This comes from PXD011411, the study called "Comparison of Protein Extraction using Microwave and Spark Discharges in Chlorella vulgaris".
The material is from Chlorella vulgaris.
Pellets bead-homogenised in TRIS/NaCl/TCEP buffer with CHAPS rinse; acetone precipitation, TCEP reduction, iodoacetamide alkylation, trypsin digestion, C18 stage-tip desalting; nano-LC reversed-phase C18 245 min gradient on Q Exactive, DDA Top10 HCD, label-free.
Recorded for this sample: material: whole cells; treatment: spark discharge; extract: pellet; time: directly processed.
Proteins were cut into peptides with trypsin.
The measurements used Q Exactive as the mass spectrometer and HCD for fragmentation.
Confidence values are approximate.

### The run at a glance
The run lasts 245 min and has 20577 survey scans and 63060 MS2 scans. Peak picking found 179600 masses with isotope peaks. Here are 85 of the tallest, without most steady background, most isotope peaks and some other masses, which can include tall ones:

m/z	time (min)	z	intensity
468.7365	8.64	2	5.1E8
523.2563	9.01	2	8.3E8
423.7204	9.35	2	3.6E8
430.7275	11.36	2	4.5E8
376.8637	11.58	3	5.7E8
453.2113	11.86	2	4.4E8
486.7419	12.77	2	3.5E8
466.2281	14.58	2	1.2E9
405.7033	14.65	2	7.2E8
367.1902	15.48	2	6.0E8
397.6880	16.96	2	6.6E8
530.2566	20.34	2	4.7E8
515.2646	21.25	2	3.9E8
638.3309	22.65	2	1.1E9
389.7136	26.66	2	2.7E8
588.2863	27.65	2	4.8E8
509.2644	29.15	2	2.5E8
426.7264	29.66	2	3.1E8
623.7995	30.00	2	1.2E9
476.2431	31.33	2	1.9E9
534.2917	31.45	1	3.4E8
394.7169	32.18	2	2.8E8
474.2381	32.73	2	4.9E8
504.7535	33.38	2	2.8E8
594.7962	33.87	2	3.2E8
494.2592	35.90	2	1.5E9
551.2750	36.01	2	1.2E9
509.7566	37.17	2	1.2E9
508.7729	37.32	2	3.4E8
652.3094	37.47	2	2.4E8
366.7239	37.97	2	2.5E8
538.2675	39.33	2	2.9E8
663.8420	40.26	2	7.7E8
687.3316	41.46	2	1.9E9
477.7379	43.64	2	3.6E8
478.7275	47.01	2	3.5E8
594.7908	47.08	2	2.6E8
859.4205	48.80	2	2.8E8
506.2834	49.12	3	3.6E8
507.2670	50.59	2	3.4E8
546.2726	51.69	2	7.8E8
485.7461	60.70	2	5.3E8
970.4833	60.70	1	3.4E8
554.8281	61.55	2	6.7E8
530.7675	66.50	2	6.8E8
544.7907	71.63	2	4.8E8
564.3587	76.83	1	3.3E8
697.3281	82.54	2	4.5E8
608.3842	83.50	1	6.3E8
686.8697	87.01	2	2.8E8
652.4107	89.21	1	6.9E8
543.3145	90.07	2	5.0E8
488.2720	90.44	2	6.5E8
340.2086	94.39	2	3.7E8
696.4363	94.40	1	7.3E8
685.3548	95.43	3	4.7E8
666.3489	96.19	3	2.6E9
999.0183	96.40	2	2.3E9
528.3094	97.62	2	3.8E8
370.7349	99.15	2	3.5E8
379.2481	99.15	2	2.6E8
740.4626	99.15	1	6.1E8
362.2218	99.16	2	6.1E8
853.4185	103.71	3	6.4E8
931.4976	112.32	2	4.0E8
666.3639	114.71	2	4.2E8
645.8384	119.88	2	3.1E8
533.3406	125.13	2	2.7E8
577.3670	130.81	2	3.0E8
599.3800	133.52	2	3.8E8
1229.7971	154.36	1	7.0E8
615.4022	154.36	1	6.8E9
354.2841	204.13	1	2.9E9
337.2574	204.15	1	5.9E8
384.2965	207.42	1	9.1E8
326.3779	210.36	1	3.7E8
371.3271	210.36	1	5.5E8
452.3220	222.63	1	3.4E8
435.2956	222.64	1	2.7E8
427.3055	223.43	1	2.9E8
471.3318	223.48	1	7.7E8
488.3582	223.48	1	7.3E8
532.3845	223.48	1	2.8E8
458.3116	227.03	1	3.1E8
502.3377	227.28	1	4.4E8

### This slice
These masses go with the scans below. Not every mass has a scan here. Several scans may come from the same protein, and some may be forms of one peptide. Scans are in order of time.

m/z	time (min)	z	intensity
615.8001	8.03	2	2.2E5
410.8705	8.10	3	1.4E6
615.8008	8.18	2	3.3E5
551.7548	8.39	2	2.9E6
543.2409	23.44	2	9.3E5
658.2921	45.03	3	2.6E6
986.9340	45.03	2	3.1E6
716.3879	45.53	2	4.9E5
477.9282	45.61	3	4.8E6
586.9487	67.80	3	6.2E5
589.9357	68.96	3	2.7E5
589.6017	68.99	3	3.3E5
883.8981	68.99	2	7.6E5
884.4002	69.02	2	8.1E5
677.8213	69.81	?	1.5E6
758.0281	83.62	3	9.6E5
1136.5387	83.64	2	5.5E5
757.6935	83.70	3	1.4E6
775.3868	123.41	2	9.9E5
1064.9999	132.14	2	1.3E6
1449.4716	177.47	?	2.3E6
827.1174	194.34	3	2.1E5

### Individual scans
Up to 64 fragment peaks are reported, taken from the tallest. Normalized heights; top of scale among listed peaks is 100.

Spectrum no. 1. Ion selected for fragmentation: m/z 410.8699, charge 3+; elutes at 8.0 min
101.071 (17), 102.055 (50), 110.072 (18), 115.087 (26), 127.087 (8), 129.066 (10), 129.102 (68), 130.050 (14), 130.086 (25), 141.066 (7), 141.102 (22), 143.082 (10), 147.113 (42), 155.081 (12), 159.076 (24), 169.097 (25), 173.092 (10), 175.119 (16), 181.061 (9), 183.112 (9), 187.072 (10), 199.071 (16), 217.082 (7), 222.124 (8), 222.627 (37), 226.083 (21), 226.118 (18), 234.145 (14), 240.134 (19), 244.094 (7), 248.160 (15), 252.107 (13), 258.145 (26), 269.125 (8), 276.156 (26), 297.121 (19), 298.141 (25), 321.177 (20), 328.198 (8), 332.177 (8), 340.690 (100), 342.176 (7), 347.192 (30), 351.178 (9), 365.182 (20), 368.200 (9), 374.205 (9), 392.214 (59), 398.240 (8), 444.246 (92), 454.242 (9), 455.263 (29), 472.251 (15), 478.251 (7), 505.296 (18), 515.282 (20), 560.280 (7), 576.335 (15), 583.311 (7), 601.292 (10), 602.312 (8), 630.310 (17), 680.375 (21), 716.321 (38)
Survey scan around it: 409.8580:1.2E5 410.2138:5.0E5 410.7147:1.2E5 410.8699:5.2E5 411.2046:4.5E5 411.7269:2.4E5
Possible peptides:
#1 KQAGSEDAPAEK [high, 99%]
Assigned peaks: 147.11 = y1, 276.16 = y2, 347.19 = y3, 444.25 = y4, 222.63 = y4++, 515.28 = y5, 258.15 = y5++, 630.31 = y6, 328.20 = b3, 472.25 = b5, 601.29 = b6, 716.32 = b7, 129.10 = y1-H2O, 130.09 = y1-NH3, 240.13 = b2-NH3, 454.24 = b5-H2O, 298.14 = internal PAE, 101.07 = imm. Q, 102.06 = imm. E
Looks chimeric with: ENAIASSK/2 at m/z 410.21, with 234.15 = y2, 244.09 = b2, 321.18 = y3, 392.21 = y4, 505.30 = y5, 576.34 = y6

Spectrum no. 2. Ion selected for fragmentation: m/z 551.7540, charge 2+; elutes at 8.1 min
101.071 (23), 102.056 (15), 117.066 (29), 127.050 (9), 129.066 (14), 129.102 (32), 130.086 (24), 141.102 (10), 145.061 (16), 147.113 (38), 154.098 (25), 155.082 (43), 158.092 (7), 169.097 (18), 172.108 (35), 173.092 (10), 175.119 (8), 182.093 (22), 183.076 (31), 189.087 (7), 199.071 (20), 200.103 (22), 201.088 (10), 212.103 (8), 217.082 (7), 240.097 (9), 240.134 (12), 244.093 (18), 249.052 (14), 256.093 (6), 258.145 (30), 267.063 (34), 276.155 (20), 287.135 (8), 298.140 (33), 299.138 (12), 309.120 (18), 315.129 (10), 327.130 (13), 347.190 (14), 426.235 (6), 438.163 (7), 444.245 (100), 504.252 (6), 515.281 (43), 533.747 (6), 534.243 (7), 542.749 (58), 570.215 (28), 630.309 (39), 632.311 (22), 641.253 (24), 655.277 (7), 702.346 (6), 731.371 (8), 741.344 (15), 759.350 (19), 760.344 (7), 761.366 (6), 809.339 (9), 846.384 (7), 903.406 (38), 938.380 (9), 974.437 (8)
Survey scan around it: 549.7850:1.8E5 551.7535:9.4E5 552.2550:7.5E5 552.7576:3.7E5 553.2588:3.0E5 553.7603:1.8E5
Against scan 1, this peptide measures about 128.09 Da lighter. The peaks in common include that scan's y1, y2, y3, y4, y5, y5++ and y6. Moved by the same mass: scan 1's b3 to 200.10 (b2 here).
Possible peptides:
#1 QAGSEDAPAEK [high, 99%]
Assigned peaks: 147.11 = y1, 276.16 = y2, 347.19 = y3, 444.25 = y4, 515.28 = y5, 258.15 = y5++, 630.31 = y6, 759.35 = y7, 846.38 = y8, 903.41 = y9, 974.44 = y10, 200.10 = b2, 129.10 = y1-H2O, 130.09 = y1-NH3, 426.24 = y4-H2O, 741.34 = y7-H2O, 182.09 = b2-H2O, 183.08 = b2-NH3, 240.10 = b3-NH3, 327.13 = b4-NH3, 570.22 = b6-H2O, 641.25 = b7-H2O, 809.34 = b9-H2O, 938.38 = b10-H2O, 101.07 = a1, 172.11 = a2, 542.75 = parent-H2O++, 117.07 = internal GS-CO, 127.05 = internal GS-H2O, 129.07 = internal AG, 141.10 = internal AP-CO, 145.06 = internal GS, 169.10 = internal AP, 173.09 = internal AE-CO, 189.09 = internal SE-CO, 199.07 = internal SE-H2O, 201.09 = internal AE, 217.08 = internal SE, 240.13 = internal APA, 298.14 = internal PAE, 102.06 = imm. E

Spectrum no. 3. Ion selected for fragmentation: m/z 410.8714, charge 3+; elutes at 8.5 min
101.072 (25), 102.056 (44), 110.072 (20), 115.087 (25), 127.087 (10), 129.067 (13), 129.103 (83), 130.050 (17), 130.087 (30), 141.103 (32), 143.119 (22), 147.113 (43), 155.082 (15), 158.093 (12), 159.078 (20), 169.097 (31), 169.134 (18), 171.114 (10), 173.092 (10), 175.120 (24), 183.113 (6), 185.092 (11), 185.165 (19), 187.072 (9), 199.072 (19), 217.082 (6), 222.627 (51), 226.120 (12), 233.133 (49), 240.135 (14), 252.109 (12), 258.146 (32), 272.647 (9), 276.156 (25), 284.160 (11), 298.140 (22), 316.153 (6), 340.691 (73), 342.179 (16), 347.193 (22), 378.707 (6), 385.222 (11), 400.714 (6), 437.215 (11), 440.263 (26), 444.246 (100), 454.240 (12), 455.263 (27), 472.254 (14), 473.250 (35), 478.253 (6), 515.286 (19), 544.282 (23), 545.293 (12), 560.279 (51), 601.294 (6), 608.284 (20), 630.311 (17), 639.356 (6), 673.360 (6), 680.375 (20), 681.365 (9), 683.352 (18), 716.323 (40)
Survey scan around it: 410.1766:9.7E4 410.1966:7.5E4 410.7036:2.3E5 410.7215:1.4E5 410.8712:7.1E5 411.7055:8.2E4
Same precursor as scan 1. The peaks in common include that scan's y1, y2, y3, y4, y4++, y5, y5++ and y6.
Possible peptides:
#1 KQAGSEDAPAEK [high, 99%]
Assigned peaks: 147.11 = y1, 276.16 = y2, 347.19 = y3, 444.25 = y4, 222.63 = y4++, 515.29 = y5, 258.15 = y5++, 630.31 = y6, 385.22 = b4, 472.25 = b5, 601.29 = b6, 716.32 = b7, 129.10 = y1-H2O, 130.09 = y1-NH3, 240.14 = b2-NH3, 454.24 = b5-H2O, 298.14 = internal PAE, 101.07 = imm. Q, 102.06 = imm. E

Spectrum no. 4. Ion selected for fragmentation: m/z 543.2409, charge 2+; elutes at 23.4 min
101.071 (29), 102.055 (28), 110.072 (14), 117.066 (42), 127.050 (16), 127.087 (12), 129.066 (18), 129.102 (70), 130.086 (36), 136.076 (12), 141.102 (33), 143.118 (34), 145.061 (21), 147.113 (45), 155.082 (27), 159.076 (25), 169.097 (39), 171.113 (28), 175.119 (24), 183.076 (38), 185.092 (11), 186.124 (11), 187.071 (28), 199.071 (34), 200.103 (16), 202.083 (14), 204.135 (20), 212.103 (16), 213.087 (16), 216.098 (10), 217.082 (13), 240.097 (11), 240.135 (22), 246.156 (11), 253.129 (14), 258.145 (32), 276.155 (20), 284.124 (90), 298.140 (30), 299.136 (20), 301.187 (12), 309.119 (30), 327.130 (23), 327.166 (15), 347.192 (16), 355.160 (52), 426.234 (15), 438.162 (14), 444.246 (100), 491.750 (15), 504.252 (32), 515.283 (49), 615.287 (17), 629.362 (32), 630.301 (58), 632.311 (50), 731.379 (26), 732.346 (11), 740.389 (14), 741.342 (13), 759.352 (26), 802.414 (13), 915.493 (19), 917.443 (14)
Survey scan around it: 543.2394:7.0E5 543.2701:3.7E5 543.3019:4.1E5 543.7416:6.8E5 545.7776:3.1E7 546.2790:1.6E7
Against scan 2, this peptide measures about 17.03 Da lighter. The peaks in common include that scan's y1, y2, y3, y4, y5, y5++ and y7. Moved by the same mass: scan 2's b2 to 183.08.
Possible peptides:
#1 [Gln->pyro-Glu]-QAGSEDAPAEK [high, 99%]
Assigned peaks: 147.11 = y1, 276.16 = y2, 347.19 = y3, 444.25 = y4, 515.28 = y5, 258.15 = y5++, 759.35 = y7, 183.08 = b2, 240.10 = b3, 327.13 = b4, 129.10 = y1-H2O, 130.09 = y1-NH3, 426.23 = y4-H2O, 741.34 = y7-H2O, 309.12 = b4-H2O, 438.16 = b5-H2O, 155.08 = a2, 212.10 = a3, 299.14 = a4, 216.10 = internal AGS, 240.14 = internal APA, 284.12 = internal DAP, 298.14 = internal PAE, 355.16 = internal DAPA, 101.07 = imm. Q, 102.06 = imm. E

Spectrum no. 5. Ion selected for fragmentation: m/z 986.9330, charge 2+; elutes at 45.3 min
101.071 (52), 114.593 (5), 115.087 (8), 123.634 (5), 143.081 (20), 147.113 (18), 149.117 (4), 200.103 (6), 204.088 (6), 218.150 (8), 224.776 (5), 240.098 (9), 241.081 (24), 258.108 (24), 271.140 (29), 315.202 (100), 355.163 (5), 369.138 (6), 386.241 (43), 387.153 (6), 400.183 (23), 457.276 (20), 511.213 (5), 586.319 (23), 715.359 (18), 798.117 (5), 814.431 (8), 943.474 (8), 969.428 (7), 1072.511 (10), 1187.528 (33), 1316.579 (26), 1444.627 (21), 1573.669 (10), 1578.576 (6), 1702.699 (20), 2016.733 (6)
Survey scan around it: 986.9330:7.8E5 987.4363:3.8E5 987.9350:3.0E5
Possible peptides:
#1 AAQEEQEDEEVEEAAPAK [high, 99%]
Assigned peaks: 147.11 = y1, 218.15 = y2, 315.20 = y3, 386.24 = y4, 457.28 = y5, 586.32 = y6, 715.36 = y7, 814.43 = y8, 943.47 = y9, 1072.51 = y10, 1187.53 = y11, 1316.58 = y12, 1444.63 = y13, 1573.67 = y14, 1702.70 = y15, 143.08 = b2, 271.14 = b3, 400.18 = b4, 511.21 = b5-H2O, 115.09 = a2, 200.10 = internal AQ, 240.10 = internal QE-H2O, 258.11 = internal QE, 369.14 = internal QEE-H2O, 387.15 = internal QEE, 101.07 = imm. Q

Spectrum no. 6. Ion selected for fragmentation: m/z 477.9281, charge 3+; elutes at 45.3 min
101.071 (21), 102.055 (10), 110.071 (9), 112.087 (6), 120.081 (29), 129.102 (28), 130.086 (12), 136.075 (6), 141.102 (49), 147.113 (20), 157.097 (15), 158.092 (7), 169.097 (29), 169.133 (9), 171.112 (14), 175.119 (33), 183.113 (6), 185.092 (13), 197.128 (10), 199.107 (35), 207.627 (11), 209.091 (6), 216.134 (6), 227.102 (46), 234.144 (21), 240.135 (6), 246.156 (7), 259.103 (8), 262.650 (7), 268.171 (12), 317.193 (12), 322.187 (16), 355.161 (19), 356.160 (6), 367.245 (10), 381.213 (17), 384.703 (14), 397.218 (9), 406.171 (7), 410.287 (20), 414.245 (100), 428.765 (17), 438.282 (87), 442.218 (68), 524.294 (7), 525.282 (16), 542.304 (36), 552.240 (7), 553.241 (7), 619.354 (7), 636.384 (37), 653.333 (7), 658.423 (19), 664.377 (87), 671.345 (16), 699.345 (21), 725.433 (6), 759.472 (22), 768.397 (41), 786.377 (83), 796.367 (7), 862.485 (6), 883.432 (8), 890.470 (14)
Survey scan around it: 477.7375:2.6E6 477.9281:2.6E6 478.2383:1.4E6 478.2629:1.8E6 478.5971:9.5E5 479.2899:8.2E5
Possible peptides:
#1 RPLAPEPEQPAAR [high, 99%]
Assigned peaks: 175.12 = y1, 246.16 = y2, 317.19 = y3, 414.25 = y4, 207.63 = y4++, 542.30 = y5, 671.35 = y6, 768.40 = y7, 384.70 = y7++, 367.25 = b3, 438.28 = b4, 268.17 = b5++, 664.38 = b6, 890.47 = b8, 158.09 = y1-NH3, 397.22 = y4-NH3, 525.28 = y5-NH3, 653.33 = y6-H2O, 410.29 = a4, 636.38 = a6, 240.14 = internal PAA, 355.16 = internal PEQ, 101.07 = imm. Q, 102.06 = imm. E, 112.09 = imm. R-NH3
Looks chimeric with: APSGNFFSK/2 at m/z 477.74, with 147.11 = y1, 169.10 = b2, 234.14 = y2, 381.21 = y3, 699.35 = y6, 786.38 = y7, 883.43 = y8

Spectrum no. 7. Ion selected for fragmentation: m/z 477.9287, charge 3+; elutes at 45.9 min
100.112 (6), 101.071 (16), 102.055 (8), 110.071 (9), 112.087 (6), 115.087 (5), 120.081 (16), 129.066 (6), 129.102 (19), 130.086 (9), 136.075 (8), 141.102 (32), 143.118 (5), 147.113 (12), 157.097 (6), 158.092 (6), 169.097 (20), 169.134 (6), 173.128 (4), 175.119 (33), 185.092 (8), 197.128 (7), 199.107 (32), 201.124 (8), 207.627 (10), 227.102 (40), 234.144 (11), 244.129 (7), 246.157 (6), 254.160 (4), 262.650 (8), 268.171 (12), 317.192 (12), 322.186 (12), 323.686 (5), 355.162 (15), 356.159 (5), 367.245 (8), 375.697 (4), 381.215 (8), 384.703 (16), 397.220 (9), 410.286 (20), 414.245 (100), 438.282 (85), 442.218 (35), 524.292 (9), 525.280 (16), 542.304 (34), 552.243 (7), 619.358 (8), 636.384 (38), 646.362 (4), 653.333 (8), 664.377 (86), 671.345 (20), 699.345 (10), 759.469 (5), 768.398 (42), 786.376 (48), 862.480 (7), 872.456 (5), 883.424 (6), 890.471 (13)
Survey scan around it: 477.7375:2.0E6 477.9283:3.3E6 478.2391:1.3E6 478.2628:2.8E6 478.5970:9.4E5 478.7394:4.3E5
Same precursor as scan 6. The peaks in common include scan 6's y2, y3, y4, y4++, y5, y6, y7 and y7++.
Possible peptides:
#1 RPLAPEPEQPAAR [high, 99%]
Assigned peaks: 175.12 = y1, 246.16 = y2, 317.19 = y3, 414.25 = y4, 207.63 = y4++, 542.30 = y5, 671.35 = y6, 768.40 = y7, 384.70 = y7++, 254.16 = b2, 367.25 = b3, 438.28 = b4, 268.17 = b5++, 664.38 = b6, 381.22 = b7++, 890.47 = b8, 158.09 = y1-NH3, 397.22 = y4-NH3, 525.28 = y5-NH3, 653.33 = y6-H2O, 375.70 = y7-H2O++, 646.36 = b6-H2O, 323.69 = b6-H2O++, 872.46 = b8-H2O, 410.29 = a4, 636.38 = a6, 862.48 = a8, 141.10 = internal AP-CO, 169.10 = internal AP, 199.11 = internal PE-CO, 227.10 = internal PE, 355.16 = internal PEQ, 101.07 = imm. Q, 102.06 = imm. E, 112.09 = imm. R-NH3

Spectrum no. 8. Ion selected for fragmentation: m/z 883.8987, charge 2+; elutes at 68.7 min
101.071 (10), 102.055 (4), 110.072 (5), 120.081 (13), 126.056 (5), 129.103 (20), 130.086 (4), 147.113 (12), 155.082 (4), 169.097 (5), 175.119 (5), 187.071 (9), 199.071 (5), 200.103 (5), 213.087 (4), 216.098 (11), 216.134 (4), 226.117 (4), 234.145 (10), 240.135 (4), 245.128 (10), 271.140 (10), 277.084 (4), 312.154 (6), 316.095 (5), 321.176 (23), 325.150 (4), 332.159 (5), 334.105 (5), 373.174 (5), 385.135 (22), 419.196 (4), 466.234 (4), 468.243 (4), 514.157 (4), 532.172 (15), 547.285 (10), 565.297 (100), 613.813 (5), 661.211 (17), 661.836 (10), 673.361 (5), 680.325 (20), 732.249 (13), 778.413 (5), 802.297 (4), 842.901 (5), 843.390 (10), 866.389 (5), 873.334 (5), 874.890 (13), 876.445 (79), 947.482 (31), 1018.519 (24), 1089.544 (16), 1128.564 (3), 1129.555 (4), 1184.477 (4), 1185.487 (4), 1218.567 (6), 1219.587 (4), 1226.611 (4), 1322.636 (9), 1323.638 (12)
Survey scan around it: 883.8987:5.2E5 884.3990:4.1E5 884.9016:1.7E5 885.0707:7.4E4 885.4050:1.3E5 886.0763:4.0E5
Possible peptides:
#1 QSEGM[Oxidation]EAAAPVDPFSSK [high, 99%]
Assigned peaks: 147.11 = y1, 234.15 = y2, 321.18 = y3, 468.24 = y4, 565.30 = y5, 680.33 = y6, 876.45 = y8, 947.48 = y9, 1018.52 = y10, 216.10 = b2, 129.10 = y1-H2O, 130.09 = y1-NH3, 216.13 = y2-H2O, 547.29 = y5-H2O, 199.07 = b2-NH3, 385.14 = b4-NH3, 532.17 = b5-NH3, 661.21 = b6-NH3, 732.25 = b7-NH3, 802.30 = b8-H2O, 873.33 = b9-H2O, 1184.48 = b12-H2O, 101.07 = a1, 874.89 = parent-H2O++, 169.10 = internal AP, 187.07 = internal EG, 213.09 = internal DP, 240.14 = internal AAP, 245.13 = internal PF, 277.08 = internal M[Oxidation]E, 312.15 = internal PVD, 316.10 = internal EGM[Oxidation]-H2O, 332.16 = internal PFS, 334.11 = internal EGM[Oxidation], 102.06 = imm. E, 120.08 = imm. F, 1185.49 = b12-H2O iso1

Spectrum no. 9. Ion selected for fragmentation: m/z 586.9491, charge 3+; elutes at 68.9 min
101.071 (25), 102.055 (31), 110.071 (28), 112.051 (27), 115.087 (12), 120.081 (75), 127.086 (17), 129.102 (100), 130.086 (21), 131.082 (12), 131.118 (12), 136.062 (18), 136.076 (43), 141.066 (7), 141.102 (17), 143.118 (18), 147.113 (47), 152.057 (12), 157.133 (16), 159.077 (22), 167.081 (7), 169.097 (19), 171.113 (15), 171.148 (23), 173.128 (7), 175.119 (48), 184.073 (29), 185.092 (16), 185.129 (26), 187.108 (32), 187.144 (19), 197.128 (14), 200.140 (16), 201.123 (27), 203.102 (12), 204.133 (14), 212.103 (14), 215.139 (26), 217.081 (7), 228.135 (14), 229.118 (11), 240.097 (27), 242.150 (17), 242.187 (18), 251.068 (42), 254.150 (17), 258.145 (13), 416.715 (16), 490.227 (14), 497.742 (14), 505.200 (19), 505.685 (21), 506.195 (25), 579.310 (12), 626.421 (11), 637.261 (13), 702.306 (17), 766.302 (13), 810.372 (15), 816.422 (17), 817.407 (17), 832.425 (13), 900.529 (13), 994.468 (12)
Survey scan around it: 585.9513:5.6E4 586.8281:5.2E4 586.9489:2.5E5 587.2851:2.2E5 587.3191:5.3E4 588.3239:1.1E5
Possible peptides:
#1 LQDLHSSIVEM[Oxidation]EADR [medium, 75%]
#2 another sequence or form [very low, 25%]
Assigned peaks: 175.12 = y1, 490.23 = y4, 637.26 = y5, 766.30 = y6, 242.15 = b2, 702.31 = y6-CH4SO, 101.07 = imm. Q, 102.06 = imm. E, 110.07 = imm. H

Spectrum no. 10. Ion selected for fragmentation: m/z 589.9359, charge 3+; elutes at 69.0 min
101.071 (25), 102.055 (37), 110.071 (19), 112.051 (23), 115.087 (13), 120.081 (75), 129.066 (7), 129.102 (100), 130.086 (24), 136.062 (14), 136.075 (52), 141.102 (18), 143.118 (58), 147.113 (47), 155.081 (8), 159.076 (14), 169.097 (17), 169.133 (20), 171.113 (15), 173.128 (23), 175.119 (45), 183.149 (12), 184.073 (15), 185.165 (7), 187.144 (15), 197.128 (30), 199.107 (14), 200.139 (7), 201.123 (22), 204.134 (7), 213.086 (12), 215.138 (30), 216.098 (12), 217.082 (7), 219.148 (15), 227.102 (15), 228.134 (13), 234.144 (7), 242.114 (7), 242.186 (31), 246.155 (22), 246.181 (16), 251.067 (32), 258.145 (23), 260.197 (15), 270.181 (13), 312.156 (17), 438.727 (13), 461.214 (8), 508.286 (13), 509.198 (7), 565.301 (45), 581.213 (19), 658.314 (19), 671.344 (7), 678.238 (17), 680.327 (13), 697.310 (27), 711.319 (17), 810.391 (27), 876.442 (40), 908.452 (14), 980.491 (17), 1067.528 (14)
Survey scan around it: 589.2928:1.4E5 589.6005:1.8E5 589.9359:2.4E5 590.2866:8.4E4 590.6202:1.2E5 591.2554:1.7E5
Possible peptides:
#1 QSEGM[Oxidation]EAAAPVDPFSSK selected as M+1 [fairly high, 90%]
Assigned peaks: 147.11 = y1, 234.14 = y2, 565.30 = y5, 680.33 = y6, 876.44 = y8, 438.73 = y8++, 216.10 = b2, 678.24 = b6, 129.10 = y1-H2O, 130.09 = y1-NH3, 101.07 = a1, 312.16 = internal PVD, 102.06 = imm. E, 120.08 = imm. F

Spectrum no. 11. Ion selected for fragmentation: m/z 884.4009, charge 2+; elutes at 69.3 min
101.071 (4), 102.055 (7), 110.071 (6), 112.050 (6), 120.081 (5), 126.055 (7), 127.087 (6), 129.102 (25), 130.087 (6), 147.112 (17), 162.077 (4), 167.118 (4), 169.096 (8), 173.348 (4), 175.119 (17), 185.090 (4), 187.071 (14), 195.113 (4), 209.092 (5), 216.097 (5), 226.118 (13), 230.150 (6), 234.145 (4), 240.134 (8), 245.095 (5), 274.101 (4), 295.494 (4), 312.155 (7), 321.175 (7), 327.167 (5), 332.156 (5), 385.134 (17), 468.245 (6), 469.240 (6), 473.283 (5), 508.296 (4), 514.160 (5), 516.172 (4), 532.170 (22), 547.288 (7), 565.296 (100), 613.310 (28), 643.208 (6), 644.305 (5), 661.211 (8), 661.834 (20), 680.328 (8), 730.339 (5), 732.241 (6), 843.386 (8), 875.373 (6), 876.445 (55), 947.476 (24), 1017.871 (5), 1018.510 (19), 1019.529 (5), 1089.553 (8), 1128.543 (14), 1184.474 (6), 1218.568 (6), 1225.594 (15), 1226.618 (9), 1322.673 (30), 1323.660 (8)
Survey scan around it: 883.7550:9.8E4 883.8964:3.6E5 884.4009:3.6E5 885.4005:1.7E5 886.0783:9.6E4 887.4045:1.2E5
Possible peptides:
#1 QSEGM[Oxidation]EAAAPVDPFSSK selected as M+1 [high, 99%]
Assigned peaks: 147.11 = y1, 234.15 = y2, 321.18 = y3, 468.25 = y4, 565.30 = y5, 680.33 = y6, 876.45 = y8, 947.48 = y9, 1018.51 = y10, 1089.55 = y11, 216.10 = b2, 129.10 = y1-H2O, 130.09 = y1-NH3, 547.29 = y5-H2O, 385.13 = b4-NH3, 532.17 = b5-NH3, 661.21 = b6-NH3, 732.24 = b7-NH3, 1184.47 = b12-H2O, 101.07 = a1, 875.37 = parent-NH3++, 169.10 = internal AP, 187.07 = internal EG, 240.13 = internal AAP, 274.10 = internal SEG, 312.16 = internal PVD, 102.06 = imm. E, 120.08 = imm. F

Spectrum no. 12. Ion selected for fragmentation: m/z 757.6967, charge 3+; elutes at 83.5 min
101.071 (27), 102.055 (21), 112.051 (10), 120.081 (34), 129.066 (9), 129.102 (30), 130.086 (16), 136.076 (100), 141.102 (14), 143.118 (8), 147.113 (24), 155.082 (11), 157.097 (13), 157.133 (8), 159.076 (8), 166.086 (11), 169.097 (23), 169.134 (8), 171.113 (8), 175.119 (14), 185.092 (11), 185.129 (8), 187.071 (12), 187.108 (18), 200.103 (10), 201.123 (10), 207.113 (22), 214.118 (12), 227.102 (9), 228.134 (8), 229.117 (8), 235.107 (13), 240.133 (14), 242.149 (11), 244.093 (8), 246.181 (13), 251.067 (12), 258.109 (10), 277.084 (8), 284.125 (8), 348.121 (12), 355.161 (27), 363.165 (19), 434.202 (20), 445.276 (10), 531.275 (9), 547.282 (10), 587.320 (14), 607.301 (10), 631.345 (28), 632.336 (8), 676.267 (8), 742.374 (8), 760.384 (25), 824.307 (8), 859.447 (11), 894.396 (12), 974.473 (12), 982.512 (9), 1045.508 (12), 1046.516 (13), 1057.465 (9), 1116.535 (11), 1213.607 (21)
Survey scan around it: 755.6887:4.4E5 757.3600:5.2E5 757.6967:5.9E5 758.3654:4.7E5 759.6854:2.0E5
Possible peptides:
#1 AYQALAM[Oxidation]EYPAADVEGEGAAVK selected as M+1 [high, 99%]
Assigned peaks: 147.11 = y1, 246.18 = y2, 445.28 = y5, 631.35 = y7, 760.38 = y8, 859.45 = y9, 974.47 = y10, 1045.51 = y11, 1116.54 = y12, 1213.61 = y13, 607.30 = y13++, 235.11 = b2, 363.17 = b3, 434.20 = b4, 547.28 = b5, 894.40 = b8, 1057.47 = b9, 129.10 = y1-H2O, 130.09 = y1-NH3, 742.37 = y8-H2O, 207.11 = a2, 129.07 = internal GA, 141.10 = internal PA-CO, 143.12 = internal AV-CO, 157.13 = internal AL-CO, 159.08 = internal AD-CO, 169.10 = internal PA, 171.11 = internal AV, 185.13 = internal AL, 187.07 = internal AD, 200.10 = internal QA, 201.12 = internal VE-CO, 229.12 = internal VE, 240.13 = internal PAA, 242.15 = internal AAV, 244.09 = internal GEG, 258.11 = internal AAD, 277.08 = internal M[Oxidation]E, 348.12 = internal AM[Oxidation]E, 355.16 = internal PAAD, 101.07 = imm. Q, 102.06 = imm. E, 136.08 = imm. Y, 1046.52 = y11 iso1

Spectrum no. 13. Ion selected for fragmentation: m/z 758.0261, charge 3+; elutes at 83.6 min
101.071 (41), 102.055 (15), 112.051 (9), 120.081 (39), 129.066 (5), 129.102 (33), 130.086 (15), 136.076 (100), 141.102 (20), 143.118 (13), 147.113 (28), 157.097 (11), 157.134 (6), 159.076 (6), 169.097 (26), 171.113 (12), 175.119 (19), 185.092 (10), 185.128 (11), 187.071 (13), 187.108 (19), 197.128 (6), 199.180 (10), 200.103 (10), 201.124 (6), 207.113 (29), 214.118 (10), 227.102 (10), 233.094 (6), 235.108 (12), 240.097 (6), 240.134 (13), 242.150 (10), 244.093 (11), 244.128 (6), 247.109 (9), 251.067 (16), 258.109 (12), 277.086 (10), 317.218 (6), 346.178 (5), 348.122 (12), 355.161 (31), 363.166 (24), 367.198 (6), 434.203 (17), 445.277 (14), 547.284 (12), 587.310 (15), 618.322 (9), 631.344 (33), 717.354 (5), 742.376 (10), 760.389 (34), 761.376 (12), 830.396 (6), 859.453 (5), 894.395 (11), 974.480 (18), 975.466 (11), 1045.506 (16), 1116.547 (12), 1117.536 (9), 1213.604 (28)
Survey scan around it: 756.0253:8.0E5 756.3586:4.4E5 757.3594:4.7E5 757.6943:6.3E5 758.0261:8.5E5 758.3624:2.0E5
Possible peptides:
#1 AYQALAM[Oxidation]EYPAADVEGEGAAVK selected as M+2 [high, 99%]
Assigned peaks: 147.11 = y1, 317.22 = y3, 445.28 = y5, 631.34 = y7, 760.39 = y8, 859.45 = y9, 974.48 = y10, 1045.51 = y11, 1116.55 = y12, 1213.60 = y13, 235.11 = b2, 363.17 = b3, 434.20 = b4, 547.28 = b5, 618.32 = b6, 894.40 = b8, 129.10 = y1-H2O, 130.09 = y1-NH3, 742.38 = y8-H2O, 207.11 = a2, 129.07 = internal GA, 141.10 = internal PA-CO, 143.12 = internal AV-CO, 157.13 = internal AL-CO, 159.08 = internal AD-CO, 169.10 = internal PA, 171.11 = internal AV, 185.13 = internal AL, 187.07 = internal AD, 200.10 = internal QA, 240.13 = internal PAA, 242.15 = internal AAV, 244.09 = internal GEG, 258.11 = internal AAD, 277.09 = internal M[Oxidation]E, 348.12 = internal AM[Oxidation]E, 355.16 = internal PAAD, 101.07 = imm. Q, 102.06 = imm. E, 136.08 = imm. Y

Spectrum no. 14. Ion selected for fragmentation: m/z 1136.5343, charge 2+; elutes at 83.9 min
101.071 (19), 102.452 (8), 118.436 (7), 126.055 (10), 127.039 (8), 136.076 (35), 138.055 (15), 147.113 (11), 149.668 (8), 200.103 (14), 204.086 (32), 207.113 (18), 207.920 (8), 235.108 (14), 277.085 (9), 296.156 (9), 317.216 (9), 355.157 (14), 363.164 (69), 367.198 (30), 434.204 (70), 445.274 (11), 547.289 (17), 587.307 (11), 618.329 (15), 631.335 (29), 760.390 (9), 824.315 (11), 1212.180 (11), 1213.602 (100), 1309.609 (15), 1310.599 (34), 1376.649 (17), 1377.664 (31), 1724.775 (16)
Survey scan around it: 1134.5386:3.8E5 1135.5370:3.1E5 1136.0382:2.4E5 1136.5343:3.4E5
Possible peptides:
#1 AYQALAM[Oxidation]EYPAADVEGEGAAVK selected as M+2 [high, 99%]
Assigned peaks: 147.11 = y1, 317.22 = y3, 445.27 = y5, 631.34 = y7, 760.39 = y8, 1213.60 = y13, 1376.65 = y14, 235.11 = b2, 363.16 = b3, 434.20 = b4, 547.29 = b5, 618.33 = b6, 207.11 = a2, 200.10 = internal QA, 277.09 = internal M[Oxidation]E, 101.07 = imm. Q, 136.08 = imm. Y, 1377.66 = y14 iso1

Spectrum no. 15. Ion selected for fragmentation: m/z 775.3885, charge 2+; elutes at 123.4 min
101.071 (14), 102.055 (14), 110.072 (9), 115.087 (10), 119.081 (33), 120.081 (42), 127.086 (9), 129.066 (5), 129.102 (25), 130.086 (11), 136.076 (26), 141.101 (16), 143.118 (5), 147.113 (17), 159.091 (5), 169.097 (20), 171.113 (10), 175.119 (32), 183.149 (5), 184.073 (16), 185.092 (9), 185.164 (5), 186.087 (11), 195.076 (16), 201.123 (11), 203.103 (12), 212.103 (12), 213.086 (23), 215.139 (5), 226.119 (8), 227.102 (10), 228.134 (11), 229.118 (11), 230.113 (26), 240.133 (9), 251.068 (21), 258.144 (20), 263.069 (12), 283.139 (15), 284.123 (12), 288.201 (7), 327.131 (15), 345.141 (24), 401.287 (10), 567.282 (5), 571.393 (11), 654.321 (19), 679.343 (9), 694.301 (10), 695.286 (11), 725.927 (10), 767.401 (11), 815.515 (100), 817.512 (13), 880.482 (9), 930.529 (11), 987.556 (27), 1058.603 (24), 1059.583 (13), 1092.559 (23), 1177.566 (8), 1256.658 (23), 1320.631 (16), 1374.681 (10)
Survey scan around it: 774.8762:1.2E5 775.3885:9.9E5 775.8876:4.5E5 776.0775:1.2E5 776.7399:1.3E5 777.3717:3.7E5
Possible peptides:
#1 TQDM[Oxidation]AGDPFGLLLR [high, 99%]
Assigned peaks: 175.12 = y1, 288.20 = y2, 401.29 = y3, 571.39 = y5, 815.52 = y7, 930.53 = y8, 987.56 = y9, 1058.60 = y10, 230.11 = b2, 345.14 = b3, 1256.66 = y12-CH4SO, 212.10 = b2-H2O, 213.09 = b2-NH3, 327.13 = b3-H2O, 101.07 = imm. Q, 120.08 = imm. F

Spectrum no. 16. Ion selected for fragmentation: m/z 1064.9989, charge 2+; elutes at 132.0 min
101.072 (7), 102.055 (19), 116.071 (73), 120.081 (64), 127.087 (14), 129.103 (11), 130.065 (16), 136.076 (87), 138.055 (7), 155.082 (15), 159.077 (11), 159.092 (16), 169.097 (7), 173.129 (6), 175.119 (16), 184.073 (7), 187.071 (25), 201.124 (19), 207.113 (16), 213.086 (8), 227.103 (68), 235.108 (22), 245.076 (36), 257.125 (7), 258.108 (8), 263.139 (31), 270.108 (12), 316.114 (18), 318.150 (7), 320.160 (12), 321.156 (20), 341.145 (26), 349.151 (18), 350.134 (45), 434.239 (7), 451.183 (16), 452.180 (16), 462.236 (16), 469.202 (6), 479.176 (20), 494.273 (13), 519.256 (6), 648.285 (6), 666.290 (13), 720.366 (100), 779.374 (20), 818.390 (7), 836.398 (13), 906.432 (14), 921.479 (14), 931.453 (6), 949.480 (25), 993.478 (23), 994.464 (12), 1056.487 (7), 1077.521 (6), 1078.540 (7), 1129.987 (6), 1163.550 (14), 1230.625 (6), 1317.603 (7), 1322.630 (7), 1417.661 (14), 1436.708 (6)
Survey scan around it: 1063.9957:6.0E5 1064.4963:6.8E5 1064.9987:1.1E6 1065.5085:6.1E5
Possible peptides:
#1 SGGFLGM[Oxidation]LGIQQETVYADEP selected as M+1 [fairly high, 90%]
Assigned peaks: 116.07 = y1, 349.15 = b4, 462.24 = b5, 519.26 = b6, 666.29 = b7, 779.37 = b8, 836.40 = b9, 949.48 = b10, 227.10 = y2-H2O, 184.07 = b3-H2O, 648.29 = b7-H2O, 818.39 = b9-H2O, 1317.60 = b13-NH3, 1417.66 = b14-H2O, 321.16 = a4, 434.24 = a5, 316.11 = internal ADE, 318.15 = internal LGM[Oxidation], 350.13 = internal YAD, 479.18 = internal YADE, 101.07 = imm. Q, 102.06 = imm. E, 120.08 = imm. F, 136.08 = imm. Y

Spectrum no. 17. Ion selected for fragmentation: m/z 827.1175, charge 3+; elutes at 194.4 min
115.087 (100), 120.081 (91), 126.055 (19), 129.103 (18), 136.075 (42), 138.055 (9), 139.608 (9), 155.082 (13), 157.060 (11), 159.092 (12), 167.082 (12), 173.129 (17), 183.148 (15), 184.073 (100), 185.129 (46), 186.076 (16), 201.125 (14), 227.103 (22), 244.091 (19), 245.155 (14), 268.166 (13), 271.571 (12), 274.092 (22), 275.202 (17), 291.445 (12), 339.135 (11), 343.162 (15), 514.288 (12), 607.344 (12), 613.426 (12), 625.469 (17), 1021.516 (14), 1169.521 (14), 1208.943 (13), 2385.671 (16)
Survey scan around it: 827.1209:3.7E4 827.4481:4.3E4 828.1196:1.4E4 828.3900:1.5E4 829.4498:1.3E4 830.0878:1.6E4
Possible peptides: no peptide assigned

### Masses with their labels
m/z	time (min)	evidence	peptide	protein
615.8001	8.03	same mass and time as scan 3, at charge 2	KQAGSEDAPAEK	NAD(P)-binding domain-containing protein (A0A9D4TYC5)
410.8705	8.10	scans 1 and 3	KQAGSEDAPAEK	NAD(P)-binding domain-containing protein (A0A9D4TYC5)
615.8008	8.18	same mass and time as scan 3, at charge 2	KQAGSEDAPAEK	NAD(P)-binding domain-containing protein (A0A9D4TYC5)
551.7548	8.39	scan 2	QAGSEDAPAEK	NAD(P)-binding domain-containing protein (A0A9D4TYC5)
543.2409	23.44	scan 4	[Gln->pyro-Glu]-QAGSEDAPAEK	NAD(P)-binding domain-containing protein (A0A9D4TYC5)
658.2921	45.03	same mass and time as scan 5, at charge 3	AAQEEQEDEEVEEAAPAK	NAD(P)-binding domain-containing protein (A0A9D4TYC5)
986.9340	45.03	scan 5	AAQEEQEDEEVEEAAPAK	NAD(P)-binding domain-containing protein (A0A9D4TYC5)
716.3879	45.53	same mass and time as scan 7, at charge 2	RPLAPEPEQPAAR	NAD(P)-binding domain-containing protein (A0A9D4TYC5)
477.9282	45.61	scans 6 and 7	RPLAPEPEQPAAR	NAD(P)-binding domain-containing protein (A0A9D4TYC5)
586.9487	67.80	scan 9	LQDLHSSIVEM[Oxidation]EADR (uncertain)	Uncharacterized protein (A0A9D4YT69), if the peptide is right
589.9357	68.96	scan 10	QSEGM[Oxidation]EAAAPVDPFSSK selected as M+1	Uncharacterized protein (A0A9D4YT69)
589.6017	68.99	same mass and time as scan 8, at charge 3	QSEGM[Oxidation]EAAAPVDPFSSK	Uncharacterized protein (A0A9D4YT69)
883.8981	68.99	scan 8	QSEGM[Oxidation]EAAAPVDPFSSK	Uncharacterized protein (A0A9D4YT69)
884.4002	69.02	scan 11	QSEGM[Oxidation]EAAAPVDPFSSK selected as M+1	Uncharacterized protein (A0A9D4YT69)
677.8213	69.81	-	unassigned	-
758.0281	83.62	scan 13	AYQALAM[Oxidation]EYPAADVEGEGAAVK selected as M+2	Uncharacterized protein (A0A9D4YT69)
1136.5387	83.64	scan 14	AYQALAM[Oxidation]EYPAADVEGEGAAVK selected as M+2	Uncharacterized protein (A0A9D4YT69)
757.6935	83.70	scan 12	AYQALAM[Oxidation]EYPAADVEGEGAAVK selected as M+1	Uncharacterized protein (A0A9D4YT69)
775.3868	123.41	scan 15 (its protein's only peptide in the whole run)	TQDM[Oxidation]AGDPFGLLLR	ATP-dependent Clp protease proteolytic subunit (A0A9D4Z1J8) (rests on one peptide)
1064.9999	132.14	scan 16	SGGFLGM[Oxidation]LGIQQETVYADEP selected as M+1	NAD(P)-binding domain-containing protein (A0A9D4TYC5)
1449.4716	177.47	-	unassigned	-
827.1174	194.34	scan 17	unassigned	-

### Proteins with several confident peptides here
- Scans 1, 2, 3, 4, 5, 6, 7 and 16: 5 peptides of NAD(P)-binding domain-containing protein (D9Q98_000565, A0A9D4TYC5). These scans cover residues 453-470, 507-519, 526-537 and 540-559 of its 559 residues.
- Scans 8, 10, 11, 12, 13 and 14: 2 peptides of Uncharacterized protein (D9Q98_008951, A0A9D4YT69). These scans cover residues 1679-1695 and 1785-1806 of its 1986 residues. Scan 9 may belong here too.